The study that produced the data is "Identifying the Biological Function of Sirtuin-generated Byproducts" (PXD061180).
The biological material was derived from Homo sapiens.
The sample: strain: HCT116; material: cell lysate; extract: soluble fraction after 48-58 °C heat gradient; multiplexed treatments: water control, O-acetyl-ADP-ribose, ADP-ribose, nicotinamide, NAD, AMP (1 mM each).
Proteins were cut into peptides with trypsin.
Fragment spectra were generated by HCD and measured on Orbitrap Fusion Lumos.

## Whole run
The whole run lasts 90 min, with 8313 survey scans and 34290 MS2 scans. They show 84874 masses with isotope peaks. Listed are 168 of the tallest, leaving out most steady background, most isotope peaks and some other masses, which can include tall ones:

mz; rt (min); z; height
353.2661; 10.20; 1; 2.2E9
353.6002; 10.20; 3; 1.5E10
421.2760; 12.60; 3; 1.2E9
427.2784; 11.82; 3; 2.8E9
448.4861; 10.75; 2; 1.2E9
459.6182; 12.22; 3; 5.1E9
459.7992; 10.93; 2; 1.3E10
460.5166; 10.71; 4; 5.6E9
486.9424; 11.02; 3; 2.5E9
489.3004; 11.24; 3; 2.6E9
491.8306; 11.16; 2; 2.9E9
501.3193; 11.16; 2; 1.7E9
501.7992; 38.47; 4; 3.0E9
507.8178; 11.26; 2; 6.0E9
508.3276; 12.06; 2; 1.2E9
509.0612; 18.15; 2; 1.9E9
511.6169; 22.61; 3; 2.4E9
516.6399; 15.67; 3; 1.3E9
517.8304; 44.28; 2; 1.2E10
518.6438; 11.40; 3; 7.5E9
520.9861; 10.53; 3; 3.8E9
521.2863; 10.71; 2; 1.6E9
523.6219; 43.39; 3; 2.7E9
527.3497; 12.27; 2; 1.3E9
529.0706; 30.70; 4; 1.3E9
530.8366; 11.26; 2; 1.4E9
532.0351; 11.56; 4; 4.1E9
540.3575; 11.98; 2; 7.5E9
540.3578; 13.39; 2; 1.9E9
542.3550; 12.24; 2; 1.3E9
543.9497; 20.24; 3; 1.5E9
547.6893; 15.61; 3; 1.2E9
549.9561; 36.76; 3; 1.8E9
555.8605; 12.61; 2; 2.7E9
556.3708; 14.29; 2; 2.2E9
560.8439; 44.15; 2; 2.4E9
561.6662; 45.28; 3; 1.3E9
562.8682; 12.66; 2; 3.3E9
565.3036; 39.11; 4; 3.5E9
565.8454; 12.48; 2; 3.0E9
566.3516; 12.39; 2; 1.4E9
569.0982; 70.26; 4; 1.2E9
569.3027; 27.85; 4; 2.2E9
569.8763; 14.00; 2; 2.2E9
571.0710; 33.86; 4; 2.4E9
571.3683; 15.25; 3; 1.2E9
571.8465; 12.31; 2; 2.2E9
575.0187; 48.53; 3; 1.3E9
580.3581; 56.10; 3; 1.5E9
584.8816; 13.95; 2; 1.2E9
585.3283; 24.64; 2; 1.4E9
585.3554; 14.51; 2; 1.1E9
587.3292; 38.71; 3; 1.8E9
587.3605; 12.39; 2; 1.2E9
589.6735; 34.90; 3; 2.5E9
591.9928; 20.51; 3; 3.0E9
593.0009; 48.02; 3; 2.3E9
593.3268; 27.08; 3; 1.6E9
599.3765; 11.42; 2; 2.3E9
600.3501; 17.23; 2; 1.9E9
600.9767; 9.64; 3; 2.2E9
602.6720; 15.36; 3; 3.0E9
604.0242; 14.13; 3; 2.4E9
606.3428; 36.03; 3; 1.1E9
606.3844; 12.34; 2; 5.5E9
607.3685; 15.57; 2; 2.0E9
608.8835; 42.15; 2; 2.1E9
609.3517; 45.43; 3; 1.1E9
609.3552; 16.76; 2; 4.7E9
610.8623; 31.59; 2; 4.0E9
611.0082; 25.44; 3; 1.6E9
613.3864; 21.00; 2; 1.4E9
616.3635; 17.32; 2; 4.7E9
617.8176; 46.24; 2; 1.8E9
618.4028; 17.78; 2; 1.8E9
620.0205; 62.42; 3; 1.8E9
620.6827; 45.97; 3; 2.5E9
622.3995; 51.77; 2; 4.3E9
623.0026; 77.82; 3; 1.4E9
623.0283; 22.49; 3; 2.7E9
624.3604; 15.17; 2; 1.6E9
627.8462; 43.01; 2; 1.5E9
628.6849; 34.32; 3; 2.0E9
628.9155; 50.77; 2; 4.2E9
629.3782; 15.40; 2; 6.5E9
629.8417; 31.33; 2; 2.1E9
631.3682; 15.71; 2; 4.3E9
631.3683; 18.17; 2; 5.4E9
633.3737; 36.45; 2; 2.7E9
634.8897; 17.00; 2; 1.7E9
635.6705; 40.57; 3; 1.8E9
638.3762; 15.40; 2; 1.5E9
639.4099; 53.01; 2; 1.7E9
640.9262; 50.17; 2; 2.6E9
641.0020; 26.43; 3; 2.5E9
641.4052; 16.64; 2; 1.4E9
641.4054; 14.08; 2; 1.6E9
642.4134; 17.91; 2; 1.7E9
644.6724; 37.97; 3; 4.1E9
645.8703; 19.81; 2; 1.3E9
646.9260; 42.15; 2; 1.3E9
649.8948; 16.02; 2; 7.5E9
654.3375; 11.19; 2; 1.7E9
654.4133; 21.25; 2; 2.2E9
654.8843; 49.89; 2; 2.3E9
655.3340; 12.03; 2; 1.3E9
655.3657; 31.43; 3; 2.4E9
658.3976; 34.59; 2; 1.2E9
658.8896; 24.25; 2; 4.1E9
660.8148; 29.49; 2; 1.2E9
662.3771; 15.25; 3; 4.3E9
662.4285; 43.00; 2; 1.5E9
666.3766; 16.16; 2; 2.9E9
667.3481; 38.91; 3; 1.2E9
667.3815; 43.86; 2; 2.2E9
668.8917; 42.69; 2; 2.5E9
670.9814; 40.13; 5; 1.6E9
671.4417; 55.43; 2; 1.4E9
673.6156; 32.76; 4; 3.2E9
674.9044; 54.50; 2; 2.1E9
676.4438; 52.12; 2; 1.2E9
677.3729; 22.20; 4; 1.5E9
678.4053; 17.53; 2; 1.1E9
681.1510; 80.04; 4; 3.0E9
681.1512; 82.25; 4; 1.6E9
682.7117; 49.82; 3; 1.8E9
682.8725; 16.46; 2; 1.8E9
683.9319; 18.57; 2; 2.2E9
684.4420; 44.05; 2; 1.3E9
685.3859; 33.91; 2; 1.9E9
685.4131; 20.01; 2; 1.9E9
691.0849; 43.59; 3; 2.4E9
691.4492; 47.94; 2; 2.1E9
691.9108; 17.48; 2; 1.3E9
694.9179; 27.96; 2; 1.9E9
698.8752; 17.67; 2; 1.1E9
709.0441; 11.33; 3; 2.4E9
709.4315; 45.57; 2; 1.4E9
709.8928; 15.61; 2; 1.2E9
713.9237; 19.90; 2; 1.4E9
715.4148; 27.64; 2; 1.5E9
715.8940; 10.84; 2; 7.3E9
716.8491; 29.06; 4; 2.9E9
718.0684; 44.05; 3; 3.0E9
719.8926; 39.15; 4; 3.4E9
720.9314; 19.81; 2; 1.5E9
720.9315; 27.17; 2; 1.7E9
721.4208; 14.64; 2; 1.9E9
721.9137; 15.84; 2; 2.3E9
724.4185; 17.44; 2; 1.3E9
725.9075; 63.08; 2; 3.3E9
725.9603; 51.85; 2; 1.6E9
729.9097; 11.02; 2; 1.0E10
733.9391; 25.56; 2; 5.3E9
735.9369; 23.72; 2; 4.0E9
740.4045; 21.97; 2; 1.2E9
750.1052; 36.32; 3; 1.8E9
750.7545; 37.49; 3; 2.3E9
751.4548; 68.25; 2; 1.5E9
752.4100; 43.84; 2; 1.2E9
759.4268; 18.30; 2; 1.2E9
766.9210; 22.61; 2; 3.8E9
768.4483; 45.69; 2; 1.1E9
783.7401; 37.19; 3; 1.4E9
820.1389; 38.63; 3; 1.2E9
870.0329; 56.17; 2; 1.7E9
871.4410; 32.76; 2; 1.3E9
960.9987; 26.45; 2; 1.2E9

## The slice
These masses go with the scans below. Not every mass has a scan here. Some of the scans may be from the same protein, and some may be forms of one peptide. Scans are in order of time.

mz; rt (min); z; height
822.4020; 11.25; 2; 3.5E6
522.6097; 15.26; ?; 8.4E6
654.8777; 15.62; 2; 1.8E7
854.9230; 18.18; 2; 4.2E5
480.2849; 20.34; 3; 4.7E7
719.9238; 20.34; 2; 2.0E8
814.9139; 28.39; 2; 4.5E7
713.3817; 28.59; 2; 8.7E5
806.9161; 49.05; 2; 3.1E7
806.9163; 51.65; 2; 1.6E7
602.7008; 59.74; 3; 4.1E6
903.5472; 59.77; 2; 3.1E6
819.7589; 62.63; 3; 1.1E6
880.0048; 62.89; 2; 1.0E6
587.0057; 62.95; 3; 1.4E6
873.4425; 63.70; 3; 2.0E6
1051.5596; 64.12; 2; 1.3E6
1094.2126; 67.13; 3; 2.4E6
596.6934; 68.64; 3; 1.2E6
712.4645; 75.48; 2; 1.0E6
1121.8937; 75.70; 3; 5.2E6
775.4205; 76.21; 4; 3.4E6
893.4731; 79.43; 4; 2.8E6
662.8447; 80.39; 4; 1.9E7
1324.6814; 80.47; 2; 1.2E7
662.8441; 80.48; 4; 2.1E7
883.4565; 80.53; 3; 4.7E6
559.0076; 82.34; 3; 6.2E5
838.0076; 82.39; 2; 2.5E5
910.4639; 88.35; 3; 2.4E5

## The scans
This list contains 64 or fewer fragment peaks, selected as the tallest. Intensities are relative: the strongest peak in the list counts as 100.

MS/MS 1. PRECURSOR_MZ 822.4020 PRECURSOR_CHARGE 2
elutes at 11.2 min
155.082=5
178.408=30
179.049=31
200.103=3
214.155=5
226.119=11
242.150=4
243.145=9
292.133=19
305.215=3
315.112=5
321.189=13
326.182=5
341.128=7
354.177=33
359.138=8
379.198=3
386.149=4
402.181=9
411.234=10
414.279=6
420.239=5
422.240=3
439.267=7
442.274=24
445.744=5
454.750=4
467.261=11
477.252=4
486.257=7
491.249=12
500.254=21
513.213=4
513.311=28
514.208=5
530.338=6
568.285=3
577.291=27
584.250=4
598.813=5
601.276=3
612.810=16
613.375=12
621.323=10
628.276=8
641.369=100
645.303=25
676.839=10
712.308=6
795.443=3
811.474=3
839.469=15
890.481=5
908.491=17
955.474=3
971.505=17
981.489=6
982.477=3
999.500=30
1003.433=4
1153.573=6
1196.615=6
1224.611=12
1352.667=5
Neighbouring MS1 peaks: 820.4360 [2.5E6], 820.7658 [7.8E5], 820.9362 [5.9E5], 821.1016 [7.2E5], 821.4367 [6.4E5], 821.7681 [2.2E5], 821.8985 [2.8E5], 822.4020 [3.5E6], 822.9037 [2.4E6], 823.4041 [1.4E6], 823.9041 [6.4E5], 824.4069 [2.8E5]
Match: [TMTpro]-HAQPTC[Carbamidomethyl]PGAQLC[Carbamidomethyl]
Posterior probability: 99%
Also possible: none found
Identified fragments:
internal PG 155.08
y1 179.05
internal AQ 200.10
internal QL-CO 214.16
internal QP 226.12
internal QL 242.15
y2 292.13
cleaved tag 305.22
internal C[Carbamidomethyl]PG 315.11
internal PTC[Carbamidomethyl]-H2O 341.13
internal PGAQ 354.18
internal PTC[Carbamidomethyl] 359.14
internal C[Carbamidomethyl]PGA 386.15
y3-H2O 402.18
a1 414.28
b1 442.27
internal PGAQL 467.26
b6-H2O^2+ 491.25
b6^2+ 500.25
internal PTC[Carbamidomethyl]PG 513.21
b2 513.31
b8-H2O^2+ 568.29
b8^2+ 577.29
internal PTC[Carbamidomethyl]PGA 584.25
b9^2+ 612.81
a3 613.38
y6-NH3 628.28
b3 641.37
y6 645.30
b10^2+ 676.84
a5 811.47
b5 839.47
a6 971.51
b6-H2O 981.49
b6-NH3 982.48
b6 999.50
y9 1003.43
b8 1153.57
a9 1196.62
b9 1224.61
b10 1352.67

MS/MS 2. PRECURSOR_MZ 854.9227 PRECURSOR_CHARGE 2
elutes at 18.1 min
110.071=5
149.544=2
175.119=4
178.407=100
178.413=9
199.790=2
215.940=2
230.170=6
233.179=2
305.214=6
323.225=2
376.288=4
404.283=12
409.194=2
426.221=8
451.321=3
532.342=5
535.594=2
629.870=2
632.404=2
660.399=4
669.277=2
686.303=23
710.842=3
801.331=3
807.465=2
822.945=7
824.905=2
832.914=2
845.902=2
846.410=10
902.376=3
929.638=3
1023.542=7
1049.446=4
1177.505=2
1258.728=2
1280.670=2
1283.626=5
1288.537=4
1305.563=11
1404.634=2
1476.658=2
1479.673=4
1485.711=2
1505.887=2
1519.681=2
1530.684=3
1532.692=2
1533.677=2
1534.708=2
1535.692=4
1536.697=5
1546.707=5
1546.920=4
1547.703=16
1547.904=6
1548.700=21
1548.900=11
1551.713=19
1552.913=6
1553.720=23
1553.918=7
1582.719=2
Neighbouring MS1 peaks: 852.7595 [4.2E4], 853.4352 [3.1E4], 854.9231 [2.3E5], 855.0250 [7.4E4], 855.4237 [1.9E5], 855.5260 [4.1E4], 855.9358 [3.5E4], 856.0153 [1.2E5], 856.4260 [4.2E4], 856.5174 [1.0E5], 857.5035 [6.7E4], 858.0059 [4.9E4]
Match: [TMTpro]-VQQFTDMEHNR
Posterior probability: 99%
Also possible: none found
Identified fragments:
immonium H 110.07
y1 175.12
cleaved tag 305.21
a1 376.29
b1 404.28
y3-NH3 409.19
y3 426.22
b2 532.34
a3 632.40
b3 660.40
y5-NH3 669.28
y5 686.30
b9^2+ 710.84
y6 801.33
b4 807.47
p-NH3^2+ 846.41
y7 902.38
b6 1023.54
y8 1049.45
y9 1177.51
b8 1283.63
y10-NH3 1288.54
y10 1305.56

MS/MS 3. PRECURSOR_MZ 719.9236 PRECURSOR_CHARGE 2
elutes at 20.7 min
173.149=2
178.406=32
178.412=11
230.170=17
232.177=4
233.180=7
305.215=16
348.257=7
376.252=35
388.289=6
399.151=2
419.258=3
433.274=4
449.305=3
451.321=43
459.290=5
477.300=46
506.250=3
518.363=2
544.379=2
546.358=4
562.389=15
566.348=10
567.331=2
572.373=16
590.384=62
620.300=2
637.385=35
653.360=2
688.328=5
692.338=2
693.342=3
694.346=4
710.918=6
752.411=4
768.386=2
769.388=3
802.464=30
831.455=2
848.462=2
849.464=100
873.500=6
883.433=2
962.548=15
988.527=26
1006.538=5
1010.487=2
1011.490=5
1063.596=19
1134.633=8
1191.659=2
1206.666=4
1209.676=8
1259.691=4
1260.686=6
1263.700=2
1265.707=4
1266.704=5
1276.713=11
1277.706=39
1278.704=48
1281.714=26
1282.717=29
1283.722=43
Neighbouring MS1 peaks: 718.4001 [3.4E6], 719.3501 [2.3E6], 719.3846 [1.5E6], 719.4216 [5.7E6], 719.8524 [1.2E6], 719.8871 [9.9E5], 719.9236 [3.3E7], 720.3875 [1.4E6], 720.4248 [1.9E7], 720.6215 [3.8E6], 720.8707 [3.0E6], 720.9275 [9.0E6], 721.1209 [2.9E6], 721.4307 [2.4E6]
Match: [TMTpro]-ATLPDADK[TMTpro]
Posterior probability: 99%
Also possible: none found
Identified fragments:
cleaved tag 305.22
a1 348.26
b1 376.25
internal PDAD 399.15
a2 449.31
y1 451.32
b2-H2O 459.29
b2 477.30
a3 562.39
y2 566.35
b3-H2O 572.37
b3 590.38
y3 637.39
p-H2O^2+ 710.92
y4 752.41
b5 802.46
y5-H2O 831.46
y5 849.46
b6 873.50
y6 962.55
b7 988.53
y7 1063.60

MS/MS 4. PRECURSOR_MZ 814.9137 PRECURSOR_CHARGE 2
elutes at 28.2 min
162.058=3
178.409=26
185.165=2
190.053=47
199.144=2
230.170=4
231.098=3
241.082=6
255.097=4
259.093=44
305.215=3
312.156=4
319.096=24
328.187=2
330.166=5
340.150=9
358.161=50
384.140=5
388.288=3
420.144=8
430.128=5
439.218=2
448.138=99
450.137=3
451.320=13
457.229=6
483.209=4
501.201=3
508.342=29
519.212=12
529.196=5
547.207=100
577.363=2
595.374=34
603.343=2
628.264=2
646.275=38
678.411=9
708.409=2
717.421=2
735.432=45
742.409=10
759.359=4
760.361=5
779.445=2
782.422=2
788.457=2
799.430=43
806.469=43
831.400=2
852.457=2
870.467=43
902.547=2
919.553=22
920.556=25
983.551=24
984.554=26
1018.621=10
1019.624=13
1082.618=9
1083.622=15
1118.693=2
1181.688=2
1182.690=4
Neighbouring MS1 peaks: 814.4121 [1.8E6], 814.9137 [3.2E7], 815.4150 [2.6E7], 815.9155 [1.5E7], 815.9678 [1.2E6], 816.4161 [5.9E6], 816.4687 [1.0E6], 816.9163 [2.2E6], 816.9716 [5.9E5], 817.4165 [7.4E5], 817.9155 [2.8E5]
Match: [Acetyl]-M[Oxidation]EEVVIAGM[Oxidation]SGK[TMTpro]
Posterior probability: 99%
Also possible: none found
Identified fragments:
a1 162.06
b1 190.05
internal VV 199.14
internal EE-CO 231.10
internal EE-H2O 241.08
b2-CH4SO 255.10
internal EE 259.09
cleaved tag 305.22
b2 319.10
internal EVV 328.19
internal EEV-H2O 340.15
internal EEV 358.16
b3-CH4SO 384.14
a3 420.14
b3-H2O 430.13
b3 448.14
y1 451.32
internal EEVV 457.23
b4-CH4SO 483.21
y2 508.34
a4 519.21
b4-H2O 529.20
b4 547.21
y3-H2O 577.36
y3 595.37
b5-H2O 628.26
b5 646.28
y4-CH4SO 678.41
y5-CH4SO 735.43
y4 742.41
b6 759.36
y5 799.43
y6-CH4SO 806.47
y6-H2O 852.46
y6 870.47
y7-CH4SO 919.55
y7-CH4SO iso1 920.56
y7 983.55
y7 iso1 984.55
y8-CH4SO 1018.62
y8 1082.62
y9 1181.69

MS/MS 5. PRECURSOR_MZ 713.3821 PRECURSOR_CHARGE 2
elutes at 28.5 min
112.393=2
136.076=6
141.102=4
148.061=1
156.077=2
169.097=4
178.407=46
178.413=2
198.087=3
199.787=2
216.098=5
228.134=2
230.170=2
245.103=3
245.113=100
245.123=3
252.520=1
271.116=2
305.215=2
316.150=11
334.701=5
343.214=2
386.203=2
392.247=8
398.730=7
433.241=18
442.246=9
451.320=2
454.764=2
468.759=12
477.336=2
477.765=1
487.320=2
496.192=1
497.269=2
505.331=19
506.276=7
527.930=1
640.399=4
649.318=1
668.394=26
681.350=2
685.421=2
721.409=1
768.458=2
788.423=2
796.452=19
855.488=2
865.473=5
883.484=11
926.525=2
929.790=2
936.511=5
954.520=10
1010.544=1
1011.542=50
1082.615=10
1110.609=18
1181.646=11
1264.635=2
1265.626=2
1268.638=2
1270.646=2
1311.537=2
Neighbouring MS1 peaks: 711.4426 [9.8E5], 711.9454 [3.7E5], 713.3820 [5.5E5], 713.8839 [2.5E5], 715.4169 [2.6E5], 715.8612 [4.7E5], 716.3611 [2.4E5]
Match: [TMTpro]-SLYQSAGVAPE
Posterior probability: 99%
Also possible: none found
Identified fragments:
immonium Y 136.08
internal AP-CO 141.10
y1 148.06
internal AP 169.10
internal QS-H2O 198.09
internal QS 216.10
internal AGV 228.13
y2 245.11
cleaved tag 305.22
y3 316.15
b1 392.25
a2 477.34
b2-H2O 487.32
b2 505.33
a3 640.40
b3 668.39
a4 768.46
b4 796.45
a5 855.49
b5-H2O 865.47
b5 883.48
a6 926.53
b6-H2O 936.51
b6 954.52
b7 1011.54
a8 1082.62
b8 1110.61
b9 1181.65

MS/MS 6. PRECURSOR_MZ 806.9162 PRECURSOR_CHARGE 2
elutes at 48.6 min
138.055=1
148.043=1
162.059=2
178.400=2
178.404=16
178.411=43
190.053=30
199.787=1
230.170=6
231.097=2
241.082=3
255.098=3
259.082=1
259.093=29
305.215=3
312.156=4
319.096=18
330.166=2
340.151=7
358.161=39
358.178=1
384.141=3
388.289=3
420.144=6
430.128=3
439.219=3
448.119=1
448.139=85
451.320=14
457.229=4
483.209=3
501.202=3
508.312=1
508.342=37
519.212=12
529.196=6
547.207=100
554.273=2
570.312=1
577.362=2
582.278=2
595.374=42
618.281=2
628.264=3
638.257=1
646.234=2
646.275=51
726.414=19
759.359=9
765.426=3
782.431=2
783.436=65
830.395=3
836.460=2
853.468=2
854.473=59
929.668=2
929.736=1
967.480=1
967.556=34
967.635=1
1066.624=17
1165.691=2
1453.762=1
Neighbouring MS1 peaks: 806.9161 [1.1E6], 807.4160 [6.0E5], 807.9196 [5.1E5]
Relative to scan 4, the neutral mass is about 15.99 Da lighter. The peaks in common include scan 4's b2, b3, b4, b5, b6, y1, y2 and y3. Shifted by that mass: scan 4's y4 to 726.41, y5 to 783.44, y6 to 854.47, y7 to 967.56, y8 to 1066.62.
Match: [Acetyl]-M[Oxidation]EEVVIAGMSGK[TMTpro]
Posterior probability: 99%
Also possible: none found
Identified fragments:
a1 162.06
b1 190.05
internal EE-CO 231.10
internal EE-H2O 241.08
b2-CH4SO 255.10
internal EE 259.09
cleaved tag 305.22
b2 319.10
internal EEV-H2O 340.15
internal EEV 358.16
b3-CH4SO 384.14
a3 420.14
b3-H2O 430.13
b3 448.14
y1 451.32
internal EEVV 457.23
b4-CH4SO 483.21
y2 508.34
a4 519.21
b4-H2O 529.20
b4 547.21
y3-H2O 577.36
b5-CH4SO 582.28
y3 595.37
a5 618.28
b5-H2O 628.26
b5 646.28
y4 726.41
b6 759.36
y5-H2O 765.43
y5 783.44
b7 830.40
y6-H2O 836.46
y6 854.47
y7 967.56
y8 1066.62
y9 1165.69

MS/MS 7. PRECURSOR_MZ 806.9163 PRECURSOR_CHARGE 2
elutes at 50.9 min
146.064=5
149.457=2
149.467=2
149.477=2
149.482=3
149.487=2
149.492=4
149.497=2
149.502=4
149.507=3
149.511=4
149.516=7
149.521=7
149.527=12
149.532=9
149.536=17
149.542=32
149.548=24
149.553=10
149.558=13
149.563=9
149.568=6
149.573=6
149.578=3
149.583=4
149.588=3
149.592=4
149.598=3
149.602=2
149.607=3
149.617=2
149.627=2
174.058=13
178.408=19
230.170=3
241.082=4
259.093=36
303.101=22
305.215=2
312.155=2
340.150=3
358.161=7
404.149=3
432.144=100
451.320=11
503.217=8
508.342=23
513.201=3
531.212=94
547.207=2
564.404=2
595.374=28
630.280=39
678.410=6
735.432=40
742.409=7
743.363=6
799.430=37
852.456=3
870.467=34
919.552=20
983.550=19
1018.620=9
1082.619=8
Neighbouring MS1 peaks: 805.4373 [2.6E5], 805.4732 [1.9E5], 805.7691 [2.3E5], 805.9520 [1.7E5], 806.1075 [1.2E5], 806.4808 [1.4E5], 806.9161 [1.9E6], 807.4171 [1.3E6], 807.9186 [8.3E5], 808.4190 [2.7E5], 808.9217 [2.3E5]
The same precursor as scan 6, but 2 min later. A modification may sit on another residue here, which would move the fragments between the two sites. The peaks in common include scan 6's y1, y2 and y3.
Match: [Acetyl]-MEEVVIAGM[Oxidation]SGK[TMTpro]
Posterior probability: 99%
Also possible: none found
Identified fragments:
a1 146.06
b1 174.06
internal EE-H2O 241.08
internal EE 259.09
b2 303.10
cleaved tag 305.22
internal EEV-H2O 340.15
internal EEV 358.16
a3 404.15
b3 432.14
y1 451.32
a4 503.22
y2 508.34
b4-H2O 513.20
b4 531.21
y3 595.37
b5 630.28
y4-CH4SO 678.41
y5-CH4SO 735.43
y4 742.41
b6 743.36
y5 799.43
y6-H2O 852.46
y6 870.47
y7-CH4SO 919.55
y7 983.55
y8-CH4SO 1018.62
y8 1082.62

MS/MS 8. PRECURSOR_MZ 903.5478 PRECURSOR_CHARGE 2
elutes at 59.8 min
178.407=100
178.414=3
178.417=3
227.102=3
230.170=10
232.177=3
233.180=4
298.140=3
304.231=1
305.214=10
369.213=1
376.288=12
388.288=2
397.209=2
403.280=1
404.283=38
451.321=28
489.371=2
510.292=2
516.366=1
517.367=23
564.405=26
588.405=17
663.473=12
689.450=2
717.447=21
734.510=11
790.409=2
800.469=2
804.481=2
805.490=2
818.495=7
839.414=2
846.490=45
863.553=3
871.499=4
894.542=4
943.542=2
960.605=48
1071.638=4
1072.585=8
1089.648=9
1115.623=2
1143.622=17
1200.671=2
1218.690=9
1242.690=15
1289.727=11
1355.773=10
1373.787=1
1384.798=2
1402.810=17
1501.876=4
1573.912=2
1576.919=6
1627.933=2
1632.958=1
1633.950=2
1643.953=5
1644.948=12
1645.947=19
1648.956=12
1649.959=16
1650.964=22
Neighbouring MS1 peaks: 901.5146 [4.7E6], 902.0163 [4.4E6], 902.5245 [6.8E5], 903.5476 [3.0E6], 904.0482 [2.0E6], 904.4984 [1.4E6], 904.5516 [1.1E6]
Match: [TMTpro]-VLAEEPEAVLK[TMTpro]
Posterior probability: 99%
Also possible: none found
Identified fragments:
internal EP 227.10
internal PEA 298.14
cleaved tag 305.21
a1 376.29
internal PEAV 397.21
b1 404.28
y1 451.32
a2 489.37
internal PEAVL 510.29
b2 517.37
y2 564.41
b3 588.41
y3 663.47
a4 689.45
b4 717.45
y4 734.51
a5 818.50
b5 846.49
y5 863.55
p-H2O^2+ 894.54
b6 943.54
y6 960.61
y7-H2O 1071.64
b7 1072.59
y7 1089.65
a8 1115.62
b8 1143.62
y8-H2O 1200.67
y8 1218.69
b9 1242.69
y9 1289.73
b10 1355.77
y10-H2O 1384.80
y10 1402.81

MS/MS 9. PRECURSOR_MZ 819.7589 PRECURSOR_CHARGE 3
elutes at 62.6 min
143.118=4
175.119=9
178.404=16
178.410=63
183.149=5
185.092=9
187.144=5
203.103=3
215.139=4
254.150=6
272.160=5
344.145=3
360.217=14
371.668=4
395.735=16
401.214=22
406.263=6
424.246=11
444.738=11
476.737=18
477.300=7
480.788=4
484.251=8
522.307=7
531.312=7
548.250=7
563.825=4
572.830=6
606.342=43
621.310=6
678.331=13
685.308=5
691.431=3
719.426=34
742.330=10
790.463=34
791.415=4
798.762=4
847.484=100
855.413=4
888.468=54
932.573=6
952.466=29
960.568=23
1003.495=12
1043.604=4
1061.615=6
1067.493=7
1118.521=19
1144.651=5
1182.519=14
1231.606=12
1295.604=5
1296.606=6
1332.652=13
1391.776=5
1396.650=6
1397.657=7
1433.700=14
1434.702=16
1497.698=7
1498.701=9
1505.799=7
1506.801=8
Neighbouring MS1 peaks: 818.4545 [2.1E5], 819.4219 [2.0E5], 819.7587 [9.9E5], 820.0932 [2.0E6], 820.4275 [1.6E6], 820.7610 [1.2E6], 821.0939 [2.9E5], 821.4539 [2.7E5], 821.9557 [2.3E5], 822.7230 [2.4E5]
Match: [TMTpro]-TAELAGITTLDDPLGHM[Oxidation]PER
Posterior probability: 99%
Also possible: none found
Identified fragments:
y1 175.12
internal TT-H2O 185.09
internal IT-CO 187.14
internal TT 203.10
internal IT 215.14
internal GIT-H2O 254.15
internal GIT 272.16
internal LDD 344.15
y6^2+ 371.67
y3 401.21
b1 406.26
y8-CH4SO^2+ 444.74
y8^2+ 476.74
b2 477.30
y4-CH4SO 484.25
y4 548.25
b3 606.34
y5-CH4SO 621.31
y6-CH4SO 678.33
y5 685.31
a4 691.43
b4 719.43
y6 742.33
b5 790.46
y7-CH4SO 791.42
b6 847.48
y7 855.41
y8-CH4SO 888.47
a7 932.57
y8 952.47
b7 960.57
y9-CH4SO 1003.50
b8-H2O 1043.60
b8 1061.62
y9 1067.49
y10-CH4SO 1118.52
b9-H2O 1144.65
y10 1182.52
y11-CH4SO 1231.61
y11 1295.60
y11 iso1 1296.61
y12-CH4SO 1332.65
y12 1396.65
y12 iso1 1397.66
y13-CH4SO 1433.70
y13-CH4SO iso1 1434.70
y13 1497.70
y13 iso1 1498.70
b12 1505.80
b12 iso1 1506.80

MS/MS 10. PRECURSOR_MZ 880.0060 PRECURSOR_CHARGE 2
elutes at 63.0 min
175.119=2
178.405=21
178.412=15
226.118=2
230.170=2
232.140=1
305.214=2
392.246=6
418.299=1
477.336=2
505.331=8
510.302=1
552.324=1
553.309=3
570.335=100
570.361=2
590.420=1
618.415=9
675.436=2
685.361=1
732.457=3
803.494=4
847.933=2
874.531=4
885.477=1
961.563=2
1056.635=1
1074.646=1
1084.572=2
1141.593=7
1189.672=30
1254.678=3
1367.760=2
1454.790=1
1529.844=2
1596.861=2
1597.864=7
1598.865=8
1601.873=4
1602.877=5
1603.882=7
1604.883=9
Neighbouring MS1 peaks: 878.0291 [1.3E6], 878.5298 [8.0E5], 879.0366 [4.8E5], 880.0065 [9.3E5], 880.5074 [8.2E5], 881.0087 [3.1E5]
Match: [TMTpro]-SLIGGAASLDPGALGR
Posterior probability: 99%
Also possible: none found
Identified fragments:
y1 175.12
internal PGA 226.12
y2 232.14
cleaved tag 305.21
b1 392.25
a2 477.34
b2 505.33
y6-NH3 553.31
y6 570.34
a3 590.42
b3 618.42
b4 675.44
y7 685.36
b5 732.46
b6 803.49
b7 874.53
y9 885.48
b8 961.56
b9-H2O 1056.64
b9 1074.65
y12 1084.57
y13 1141.59
b10 1189.67
y14 1254.68
y15 1367.76

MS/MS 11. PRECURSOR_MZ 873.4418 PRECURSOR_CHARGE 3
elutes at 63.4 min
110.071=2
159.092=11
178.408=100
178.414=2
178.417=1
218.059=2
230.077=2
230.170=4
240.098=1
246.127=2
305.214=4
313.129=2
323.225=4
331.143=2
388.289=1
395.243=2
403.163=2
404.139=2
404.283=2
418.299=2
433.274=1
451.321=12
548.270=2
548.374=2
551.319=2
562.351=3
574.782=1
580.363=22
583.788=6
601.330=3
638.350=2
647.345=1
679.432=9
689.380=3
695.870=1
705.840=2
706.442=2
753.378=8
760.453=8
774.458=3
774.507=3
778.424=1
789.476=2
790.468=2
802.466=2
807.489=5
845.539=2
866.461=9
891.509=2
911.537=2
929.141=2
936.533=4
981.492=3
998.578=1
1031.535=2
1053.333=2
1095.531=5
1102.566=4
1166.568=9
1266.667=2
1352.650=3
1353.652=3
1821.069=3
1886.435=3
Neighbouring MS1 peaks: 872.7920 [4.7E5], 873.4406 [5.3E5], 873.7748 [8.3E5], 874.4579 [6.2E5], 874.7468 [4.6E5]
Match: [TMTpro]-M[Oxidation]VSDIN[Deamidated]NAWGC[Carbamidomethyl]LEQVEK[TMTpro]
Posterior probability: 90%
Also possible: [TMTpro]-M[Oxidation]VSDINN[Deamidated]AWGC[Carbamidomethyl]LEQVEK[TMTpro], probability 10%
The peaks do not settle the modification site.
Identified fragments for the leading candidate:
immonium W 159.09
cleaved tag 305.21
internal GC[Carbamidomethyl]L 331.14
y4-H2O^2+ 395.24
internal C[Carbamidomethyl]LE 403.16
internal WGC[Carbamidomethyl] 404.14
y1 451.32
b2 551.32
y2-H2O 562.35
y2 580.36
b3 638.35
y3 679.43
b4-CH4SO 689.38
b4 753.38
y4-H2O 789.48
y4-NH3 790.47
b5-CH4SO 802.47
y4 807.49
b5 866.46
y5 936.53
b6 981.49
b7-CH4SO 1031.54
b7 1095.53
b8-CH4SO 1102.57
b8 1166.57
y8 1266.67
b9 1352.65
b9 iso1 1353.65

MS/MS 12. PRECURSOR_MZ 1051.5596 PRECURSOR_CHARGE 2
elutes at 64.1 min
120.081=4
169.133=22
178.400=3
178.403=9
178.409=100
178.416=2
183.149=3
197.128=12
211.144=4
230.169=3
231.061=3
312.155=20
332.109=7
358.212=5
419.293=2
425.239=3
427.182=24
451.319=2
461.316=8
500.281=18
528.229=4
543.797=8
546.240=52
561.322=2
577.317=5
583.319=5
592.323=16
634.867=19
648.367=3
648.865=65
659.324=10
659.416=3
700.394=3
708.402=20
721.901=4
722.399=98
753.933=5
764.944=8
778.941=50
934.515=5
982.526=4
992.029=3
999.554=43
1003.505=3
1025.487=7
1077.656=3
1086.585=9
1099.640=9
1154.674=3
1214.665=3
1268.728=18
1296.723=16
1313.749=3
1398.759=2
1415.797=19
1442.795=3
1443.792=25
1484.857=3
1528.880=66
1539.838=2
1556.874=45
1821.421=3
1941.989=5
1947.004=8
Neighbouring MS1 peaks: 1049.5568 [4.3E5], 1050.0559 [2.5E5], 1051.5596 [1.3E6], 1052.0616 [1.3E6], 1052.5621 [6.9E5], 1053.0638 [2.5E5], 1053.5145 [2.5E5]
Match: [TMTpro]-RPTPQDSPIFLPVDDT
Posterior probability: 99%
Also possible: none found
Identified fragments:
immonium F 120.08
internal PV-CO 169.13
internal PI-CO 183.15
internal PV 197.13
internal PI 211.14
internal DD 231.06
internal PVD 312.16
y3-H2O 332.11
internal PIF 358.21
internal LPVD 425.24
internal PVDD 427.18
b1 461.32
y5-H2O 528.23
y5 546.24
b8-H2O^2+ 583.32
b8^2+ 592.32
b9^2+ 648.87
y6 659.32
b3 659.42
b10^2+ 722.40
b11^2+ 778.94
b14^2+ 934.52
b6-NH3 982.53
b15^2+ 992.03
b6 999.55
b7 1086.59
a9 1268.73
b9 1296.72
a10 1415.80
b10 1443.79
a11 1528.88
b11-NH3 1539.84
b11 1556.87

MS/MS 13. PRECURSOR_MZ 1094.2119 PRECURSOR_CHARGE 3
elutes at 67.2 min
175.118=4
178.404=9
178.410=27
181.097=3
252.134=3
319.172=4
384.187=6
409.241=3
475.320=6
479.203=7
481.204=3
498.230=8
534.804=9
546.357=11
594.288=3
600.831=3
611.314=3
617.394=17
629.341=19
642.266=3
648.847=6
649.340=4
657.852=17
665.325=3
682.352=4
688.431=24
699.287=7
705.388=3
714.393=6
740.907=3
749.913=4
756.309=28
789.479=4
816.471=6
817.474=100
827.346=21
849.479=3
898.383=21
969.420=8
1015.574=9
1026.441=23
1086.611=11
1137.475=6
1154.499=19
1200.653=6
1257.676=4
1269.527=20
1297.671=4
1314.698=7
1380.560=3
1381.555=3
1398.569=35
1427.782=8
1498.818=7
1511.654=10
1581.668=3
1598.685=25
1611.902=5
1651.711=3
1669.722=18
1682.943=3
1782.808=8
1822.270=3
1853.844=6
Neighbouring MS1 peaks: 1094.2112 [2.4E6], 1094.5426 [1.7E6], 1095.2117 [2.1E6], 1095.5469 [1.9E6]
Match: [TMTpro]-GLAAAEPTANGGLALASIEDQGAAAGGYC[Carbamidomethyl]GSR
Posterior probability: 99%
Also possible: none found
Identified fragments:
y1 175.12
y3 319.17
internal PTAN 384.19
b2 475.32
y4 479.20
internal PTANGG 498.23
b3 546.36
b4 617.39
y5 642.27
b5 688.43
y6 699.29
y7 756.31
a6 789.48
b6 817.47
y8 827.35
y9 898.38
y10 969.42
b8 1015.57
y11 1026.44
b9 1086.61
y12-NH3 1137.48
y12 1154.50
b10 1200.65
b11 1257.68
y13 1269.53
b12-NH3 1297.67
b12 1314.70
y14-H2O 1380.56
y14-NH3 1381.56
y14 1398.57
b13 1427.78
b14 1498.82
y15 1511.65
y16-NH3 1581.67
y16 1598.69
b15 1611.90
y17-H2O 1651.71
y17 1669.72
b16 1682.94
y18 1782.81
y19 1853.84

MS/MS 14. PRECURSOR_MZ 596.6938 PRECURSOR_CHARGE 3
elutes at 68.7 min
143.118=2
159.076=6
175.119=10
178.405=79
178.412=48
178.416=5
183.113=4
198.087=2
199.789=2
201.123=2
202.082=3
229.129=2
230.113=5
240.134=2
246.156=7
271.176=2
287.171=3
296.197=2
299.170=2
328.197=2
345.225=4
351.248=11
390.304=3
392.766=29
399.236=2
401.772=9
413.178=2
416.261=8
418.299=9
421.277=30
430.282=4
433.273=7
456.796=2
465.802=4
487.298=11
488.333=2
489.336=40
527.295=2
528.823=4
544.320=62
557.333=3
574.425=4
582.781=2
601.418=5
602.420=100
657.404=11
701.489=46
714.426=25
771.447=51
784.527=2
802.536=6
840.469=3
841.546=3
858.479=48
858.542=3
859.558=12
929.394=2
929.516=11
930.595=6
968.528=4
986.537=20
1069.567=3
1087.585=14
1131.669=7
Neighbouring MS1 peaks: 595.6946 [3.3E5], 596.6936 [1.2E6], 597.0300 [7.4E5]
Match: [TMTpro]-LALVTGASGGIGAAVAR
Posterior probability: 99%
Also possible: none found
Identified fragments:
internal TG 159.08
y1 175.12
internal VT-H2O 183.11
internal VT 201.12
internal SGG 202.08
y2-NH3 229.13
internal TGA 230.11
y2 246.16
internal GIGA 299.17
y3-NH3 328.20
y3 345.23
a1 390.30
y4-NH3 399.24
y4 416.26
b1 418.30
y5 487.30
b2 489.34
y6-NH3 527.30
y6 544.32
a3 574.43
b3 602.42
y7 657.40
b4 701.49
y8 714.43
y9 771.45
b5-H2O 784.53
b5 802.54
y10-H2O 840.47
b6-H2O 841.55
y10 858.48
b6 859.56
y11 929.52
b7 930.60
y12-H2O 968.53
y12 986.54
y13-H2O 1069.57
y13 1087.59
b10 1131.67

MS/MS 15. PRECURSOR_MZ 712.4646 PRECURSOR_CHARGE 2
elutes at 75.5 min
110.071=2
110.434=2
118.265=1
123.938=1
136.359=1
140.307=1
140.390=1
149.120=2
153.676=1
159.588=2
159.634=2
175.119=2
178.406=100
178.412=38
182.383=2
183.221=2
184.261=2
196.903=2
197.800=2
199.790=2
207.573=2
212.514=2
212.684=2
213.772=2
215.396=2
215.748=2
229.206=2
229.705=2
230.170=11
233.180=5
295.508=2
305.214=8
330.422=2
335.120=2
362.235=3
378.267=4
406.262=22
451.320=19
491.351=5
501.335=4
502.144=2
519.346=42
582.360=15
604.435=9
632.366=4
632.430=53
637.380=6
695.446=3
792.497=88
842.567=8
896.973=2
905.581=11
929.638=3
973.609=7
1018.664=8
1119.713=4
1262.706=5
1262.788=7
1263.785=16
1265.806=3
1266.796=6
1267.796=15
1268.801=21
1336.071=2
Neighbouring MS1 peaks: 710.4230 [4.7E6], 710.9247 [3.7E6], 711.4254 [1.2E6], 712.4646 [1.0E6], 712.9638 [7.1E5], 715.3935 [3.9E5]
Match: [TMTpro]-TIIPLMK[TMTpro]
Posterior probability: 99%
Also possible: none found
Identified fragments:
cleaved tag 305.21
a1 378.27
b1 406.26
y1 451.32
a2 491.35
b2-H2O 501.34
b2 519.35
y2 582.36
a3 604.44
b3 632.43
y3 695.45
y4 792.50
b5 842.57
y5 905.58
b6 973.61
y6 1018.66

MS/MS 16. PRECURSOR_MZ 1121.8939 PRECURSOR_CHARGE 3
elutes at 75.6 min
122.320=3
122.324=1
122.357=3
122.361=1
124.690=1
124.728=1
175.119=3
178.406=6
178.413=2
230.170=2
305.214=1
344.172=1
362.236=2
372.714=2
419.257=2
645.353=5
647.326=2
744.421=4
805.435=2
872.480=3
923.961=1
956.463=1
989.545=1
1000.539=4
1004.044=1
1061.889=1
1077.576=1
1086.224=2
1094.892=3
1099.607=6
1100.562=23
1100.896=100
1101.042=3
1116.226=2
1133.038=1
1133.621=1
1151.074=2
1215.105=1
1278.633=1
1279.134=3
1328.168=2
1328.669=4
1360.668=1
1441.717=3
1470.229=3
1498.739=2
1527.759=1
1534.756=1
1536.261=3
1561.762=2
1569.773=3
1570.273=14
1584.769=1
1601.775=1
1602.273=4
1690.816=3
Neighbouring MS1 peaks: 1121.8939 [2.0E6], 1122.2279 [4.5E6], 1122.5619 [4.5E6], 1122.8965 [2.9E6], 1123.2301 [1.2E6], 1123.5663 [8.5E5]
Match: [TMTpro]-GGPEVQQVPAGERPLWFIC[Carbamidomethyl]SGM[Oxidation]GTQWR
Posterior probability: 90%
Also possible: none found
Identified fragments:
y1 175.12
cleaved tag 305.21
y2-NH3 344.17
b1 362.24
b2 419.26
b4 645.35
y5 647.33
b5 744.42
b13^2+ 805.44
b6 872.48
b7 1000.54
b8 1099.61
p-CH4SO^3+ 1100.56
y19-CH4SO^2+ 1101.04
p-NH3^3+ 1116.23
y19^2+ 1133.04
b18^2+ 1133.62
y14-CH4SO 1690.82

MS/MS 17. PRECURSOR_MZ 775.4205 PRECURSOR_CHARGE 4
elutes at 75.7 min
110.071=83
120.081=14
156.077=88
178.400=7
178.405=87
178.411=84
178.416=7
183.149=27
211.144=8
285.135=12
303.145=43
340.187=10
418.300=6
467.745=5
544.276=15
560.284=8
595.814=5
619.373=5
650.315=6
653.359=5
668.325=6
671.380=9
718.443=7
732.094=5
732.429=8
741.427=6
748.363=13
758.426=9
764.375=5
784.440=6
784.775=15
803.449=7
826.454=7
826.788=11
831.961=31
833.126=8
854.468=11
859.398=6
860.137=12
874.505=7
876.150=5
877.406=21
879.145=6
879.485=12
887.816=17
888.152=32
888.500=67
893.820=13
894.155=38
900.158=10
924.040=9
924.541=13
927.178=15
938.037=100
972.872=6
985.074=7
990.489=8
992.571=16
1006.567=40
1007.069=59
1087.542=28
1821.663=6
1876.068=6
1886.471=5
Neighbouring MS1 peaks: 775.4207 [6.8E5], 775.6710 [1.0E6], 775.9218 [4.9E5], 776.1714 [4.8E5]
Match: [TMTpro]-LNSVQSSERPLFLVHPIEGSTTVFH
Posterior probability: 99%
Also possible: none found
Identified fragments:
immonium H 110.07
immonium F 120.08
y1 156.08
internal PL-CO 183.15
internal PL 211.14
y2-H2O 285.14
y2 303.15
internal PIE 340.19
b1 418.30
y10^2+ 544.28
b3 619.37
b9^2+ 653.36
b15^3+ 671.38
b4 718.44
b17^3+ 741.43
y7 748.36
b11^2+ 758.43
b18^3+ 784.44
b18^3+ iso1 784.78
b19^3+ 803.45
b12^2+ 831.96
y8-H2O 859.40
y8 877.41
b13^2+ 888.50
b14^2+ 938.04
y9 990.49
b15^2+ 1006.57
b15^2+ iso1 1007.07
y10 1087.54

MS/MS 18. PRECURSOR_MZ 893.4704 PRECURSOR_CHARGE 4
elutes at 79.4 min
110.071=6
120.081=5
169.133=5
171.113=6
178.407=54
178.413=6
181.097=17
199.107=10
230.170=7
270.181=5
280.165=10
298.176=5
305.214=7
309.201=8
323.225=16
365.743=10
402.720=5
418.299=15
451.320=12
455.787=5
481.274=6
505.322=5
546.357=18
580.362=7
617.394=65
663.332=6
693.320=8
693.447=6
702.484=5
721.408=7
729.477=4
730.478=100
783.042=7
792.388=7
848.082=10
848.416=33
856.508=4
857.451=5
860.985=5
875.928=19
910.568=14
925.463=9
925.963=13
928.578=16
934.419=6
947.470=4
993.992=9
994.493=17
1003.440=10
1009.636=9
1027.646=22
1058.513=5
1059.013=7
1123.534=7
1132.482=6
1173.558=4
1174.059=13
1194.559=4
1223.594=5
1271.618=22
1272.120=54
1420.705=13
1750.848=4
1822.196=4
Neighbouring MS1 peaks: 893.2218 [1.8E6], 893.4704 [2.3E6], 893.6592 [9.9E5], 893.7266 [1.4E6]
Match: no reliable match

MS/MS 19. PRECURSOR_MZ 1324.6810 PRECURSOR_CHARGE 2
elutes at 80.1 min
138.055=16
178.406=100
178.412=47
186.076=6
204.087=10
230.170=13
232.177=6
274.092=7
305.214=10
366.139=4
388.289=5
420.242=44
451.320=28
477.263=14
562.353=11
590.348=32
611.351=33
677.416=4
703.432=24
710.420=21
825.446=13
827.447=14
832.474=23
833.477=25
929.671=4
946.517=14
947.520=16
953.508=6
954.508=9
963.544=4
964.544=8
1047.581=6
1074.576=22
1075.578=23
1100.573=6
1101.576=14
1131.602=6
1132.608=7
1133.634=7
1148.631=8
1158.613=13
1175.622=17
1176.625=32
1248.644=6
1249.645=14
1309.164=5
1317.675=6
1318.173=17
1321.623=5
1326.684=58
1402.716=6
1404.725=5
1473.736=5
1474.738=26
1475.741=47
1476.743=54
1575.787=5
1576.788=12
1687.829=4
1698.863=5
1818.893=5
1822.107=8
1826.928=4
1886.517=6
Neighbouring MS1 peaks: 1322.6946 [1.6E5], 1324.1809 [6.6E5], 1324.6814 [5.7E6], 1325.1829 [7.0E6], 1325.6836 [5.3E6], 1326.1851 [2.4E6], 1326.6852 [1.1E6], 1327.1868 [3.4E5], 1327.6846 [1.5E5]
Match: [TMTpro]-DGLLENQTPEFFQDVC[Carbamidomethyl]K[TMTpro]
Posterior probability: 99%
Also possible: none found
Identified fragments:
cleaved tag 305.21
b1 420.24
y1 451.32
b2 477.26
a3 562.35
b3 590.35
y2 611.35
b4 703.43
y3 710.42
y4 825.45
b5 832.47
b6 946.52
b6 iso1 947.52
y5 953.51
b7 1074.58
b7 iso1 1075.58
y6 1100.57
b8 1175.62
y9 1473.74

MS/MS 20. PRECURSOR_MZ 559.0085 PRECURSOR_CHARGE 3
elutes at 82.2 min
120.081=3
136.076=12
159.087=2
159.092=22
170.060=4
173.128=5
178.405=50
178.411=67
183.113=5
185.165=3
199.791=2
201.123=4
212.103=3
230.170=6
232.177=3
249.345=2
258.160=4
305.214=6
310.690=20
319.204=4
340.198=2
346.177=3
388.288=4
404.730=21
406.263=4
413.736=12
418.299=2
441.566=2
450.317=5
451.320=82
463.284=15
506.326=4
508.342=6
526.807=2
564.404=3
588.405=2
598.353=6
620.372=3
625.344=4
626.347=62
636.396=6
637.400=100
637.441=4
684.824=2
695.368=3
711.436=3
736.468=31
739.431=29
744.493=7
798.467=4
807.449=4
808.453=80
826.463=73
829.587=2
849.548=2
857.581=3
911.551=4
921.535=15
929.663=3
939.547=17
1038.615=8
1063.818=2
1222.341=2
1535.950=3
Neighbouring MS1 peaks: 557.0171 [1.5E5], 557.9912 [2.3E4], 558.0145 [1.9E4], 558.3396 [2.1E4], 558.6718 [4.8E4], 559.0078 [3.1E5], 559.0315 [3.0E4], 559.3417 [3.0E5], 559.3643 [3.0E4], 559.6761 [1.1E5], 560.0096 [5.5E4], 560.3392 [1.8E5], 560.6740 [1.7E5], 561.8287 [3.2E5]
Match: [TMTpro]-TGYLSIVWK[TMTpro]
Posterior probability: 99%
Also possible: none found
Identified fragments:
immonium Y 136.08
immonium W 159.09
internal LS-CO 173.13
internal LS-H2O 183.11
internal LS 201.12
cleaved tag 305.21
y2-NH3^2+ 310.69
y2^2+ 319.20
b1 406.26
y1 451.32
b2 463.28
a3 598.35
y2-NH3 620.37
b3 626.35
y2 637.40
a4 711.44
y3 736.47
b4 739.43
a5 798.47
b5-H2O 808.45
b5 826.46
y4 849.55
a6 911.55
b6-H2O 921.54
b6 939.55
b7 1038.62

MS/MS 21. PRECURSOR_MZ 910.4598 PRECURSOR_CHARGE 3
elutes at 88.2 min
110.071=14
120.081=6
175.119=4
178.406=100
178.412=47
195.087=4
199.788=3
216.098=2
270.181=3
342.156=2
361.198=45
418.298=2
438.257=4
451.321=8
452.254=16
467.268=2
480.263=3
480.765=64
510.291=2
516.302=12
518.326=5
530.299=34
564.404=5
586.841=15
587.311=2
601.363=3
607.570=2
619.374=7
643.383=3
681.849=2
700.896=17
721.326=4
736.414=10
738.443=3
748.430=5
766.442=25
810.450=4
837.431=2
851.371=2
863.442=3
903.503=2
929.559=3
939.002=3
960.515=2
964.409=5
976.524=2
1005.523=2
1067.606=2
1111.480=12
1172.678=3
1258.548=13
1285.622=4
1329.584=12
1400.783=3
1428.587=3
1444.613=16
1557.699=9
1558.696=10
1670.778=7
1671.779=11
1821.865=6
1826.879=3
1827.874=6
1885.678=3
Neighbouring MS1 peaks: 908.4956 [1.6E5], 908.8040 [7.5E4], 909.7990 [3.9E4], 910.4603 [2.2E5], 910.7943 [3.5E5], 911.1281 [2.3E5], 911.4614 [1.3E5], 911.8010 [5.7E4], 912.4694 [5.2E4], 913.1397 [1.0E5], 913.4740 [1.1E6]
Match: [TMTpro]-NVTFHGVLLDAFFNESSADWR
Posterior probability: 99%
Also possible: none found
Identified fragments:
immonium H 110.07
immonium F 120.08
y1 175.12
internal HG 195.09
internal GVL 270.18
internal FHG 342.16
y2 361.20
b5^2+ 452.25
b6^2+ 480.77
b2 518.33
b7^2+ 530.30
b8^2+ 586.84
b3-H2O 601.36
b3 619.37
b9^2+ 643.38
b10^2+ 700.90
y6 721.33
b11^2+ 736.41
a4 738.44
b4-H2O 748.43
b4 766.44
b5 903.50
b6 960.52
y8 964.41
y9 1111.48
b8 1172.68
y10 1258.55
y11 1329.58
b10 1400.78
y12 1444.61
y13 1557.70
y13 iso1 1558.70
y14 1670.78
y14 iso1 1671.78
y16 1826.88
y16 iso1 1827.87

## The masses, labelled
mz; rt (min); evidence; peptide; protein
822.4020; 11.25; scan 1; [TMTpro]-HAQPTC[Carbamidomethyl]PGAQLC[Carbamidomethyl]; FASN
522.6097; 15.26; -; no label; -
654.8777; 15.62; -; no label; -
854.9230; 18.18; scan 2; [TMTpro]-VQQFTDMEHNR; FASN
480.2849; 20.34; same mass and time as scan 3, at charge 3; [TMTpro]-ATLPDADK[TMTpro]; ACTN1
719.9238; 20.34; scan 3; [TMTpro]-ATLPDADK[TMTpro]; ACTN1
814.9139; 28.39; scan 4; [Acetyl]-M[Oxidation]EEVVIAGM[Oxidation]SGK[TMTpro]; FASN
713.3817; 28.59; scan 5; [TMTpro]-SLYQSAGVAPE; FASN
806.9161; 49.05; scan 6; [Acetyl]-M[Oxidation]EEVVIAGMSGK[TMTpro]; FASN
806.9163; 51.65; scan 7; [Acetyl]-MEEVVIAGM[Oxidation]SGK[TMTpro]; FASN
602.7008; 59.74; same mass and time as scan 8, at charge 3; [TMTpro]-VLAEEPEAVLK[TMTpro]; FASN
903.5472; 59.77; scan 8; [TMTpro]-VLAEEPEAVLK[TMTpro]; FASN
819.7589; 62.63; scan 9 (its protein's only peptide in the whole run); [TMTpro]-TAELAGITTLDDPLGHM[Oxidation]PER; MYD88 (rests on one peptide)
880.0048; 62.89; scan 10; [TMTpro]-SLIGGAASLDPGALGR; SLC1A5
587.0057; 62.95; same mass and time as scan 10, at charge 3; [TMTpro]-SLIGGAASLDPGALGR; SLC1A5
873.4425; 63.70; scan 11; [TMTpro]-M[Oxidation]VSDIN[Deamidated]NAWGC[Carbamidomethyl]LEQVEK[TMTpro] (site uncertain); ACTN1
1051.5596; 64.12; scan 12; [TMTpro]-RPTPQDSPIFLPVDDT; FASN
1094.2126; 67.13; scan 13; [TMTpro]-GLAAAEPTANGGLALASIEDQGAAAGGYC[Carbamidomethyl]GSR; SLC1A5
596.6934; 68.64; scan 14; [TMTpro]-LALVTGASGGIGAAVAR; DHRS11
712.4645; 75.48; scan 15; [TMTpro]-TIIPLMK[TMTpro]; FASN
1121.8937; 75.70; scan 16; [TMTpro]-GGPEVQQVPAGERPLWFIC[Carbamidomethyl]SGM[Oxidation]GTQWR; FASN
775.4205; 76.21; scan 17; [TMTpro]-LNSVQSSERPLFLVHPIEGSTTVFH; FASN
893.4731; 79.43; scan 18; no label; -
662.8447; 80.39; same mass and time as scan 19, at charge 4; [TMTpro]-DGLLENQTPEFFQDVC[Carbamidomethyl]K[TMTpro]; FASN
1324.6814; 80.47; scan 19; [TMTpro]-DGLLENQTPEFFQDVC[Carbamidomethyl]K[TMTpro]; FASN
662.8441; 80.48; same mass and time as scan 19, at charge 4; [TMTpro]-DGLLENQTPEFFQDVC[Carbamidomethyl]K[TMTpro]; FASN
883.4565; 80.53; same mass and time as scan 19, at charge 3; [TMTpro]-DGLLENQTPEFFQDVC[Carbamidomethyl]K[TMTpro]; FASN
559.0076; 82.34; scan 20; [TMTpro]-TGYLSIVWK[TMTpro]; FASN
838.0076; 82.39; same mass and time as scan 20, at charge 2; [TMTpro]-TGYLSIVWK[TMTpro]; FASN
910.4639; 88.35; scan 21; [TMTpro]-NVTFHGVLLDAFFNESSADWR; FASN

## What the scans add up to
- Scans 1, 2, 4, 5, 6, 7, 8, 12, 15, 16, 17, 19, 20 and 21: 12 peptides of Fatty acid synthase (FASN, P49327). These scans cover residues 1-12, 275-285, 478-504, 780-786, 889-897, 1405-1420, 1553-1564, 1788-1808, 1856-1866, 1977-1993, 2234-2258 and 2372-2382 of its 2511 residues.
- Scans 3 and 11: 2 peptides of Alpha-actinin-1 (ACTN1, P12814). These scans cover residues 360-376 and 556-563 of its 892 residues.
- Scans 10 and 13: 2 peptides of Neutral amino acid transporter B(0) (SLC1A5, Q15758). These scans cover residues 11-42 and 111-126 of its 541 residues.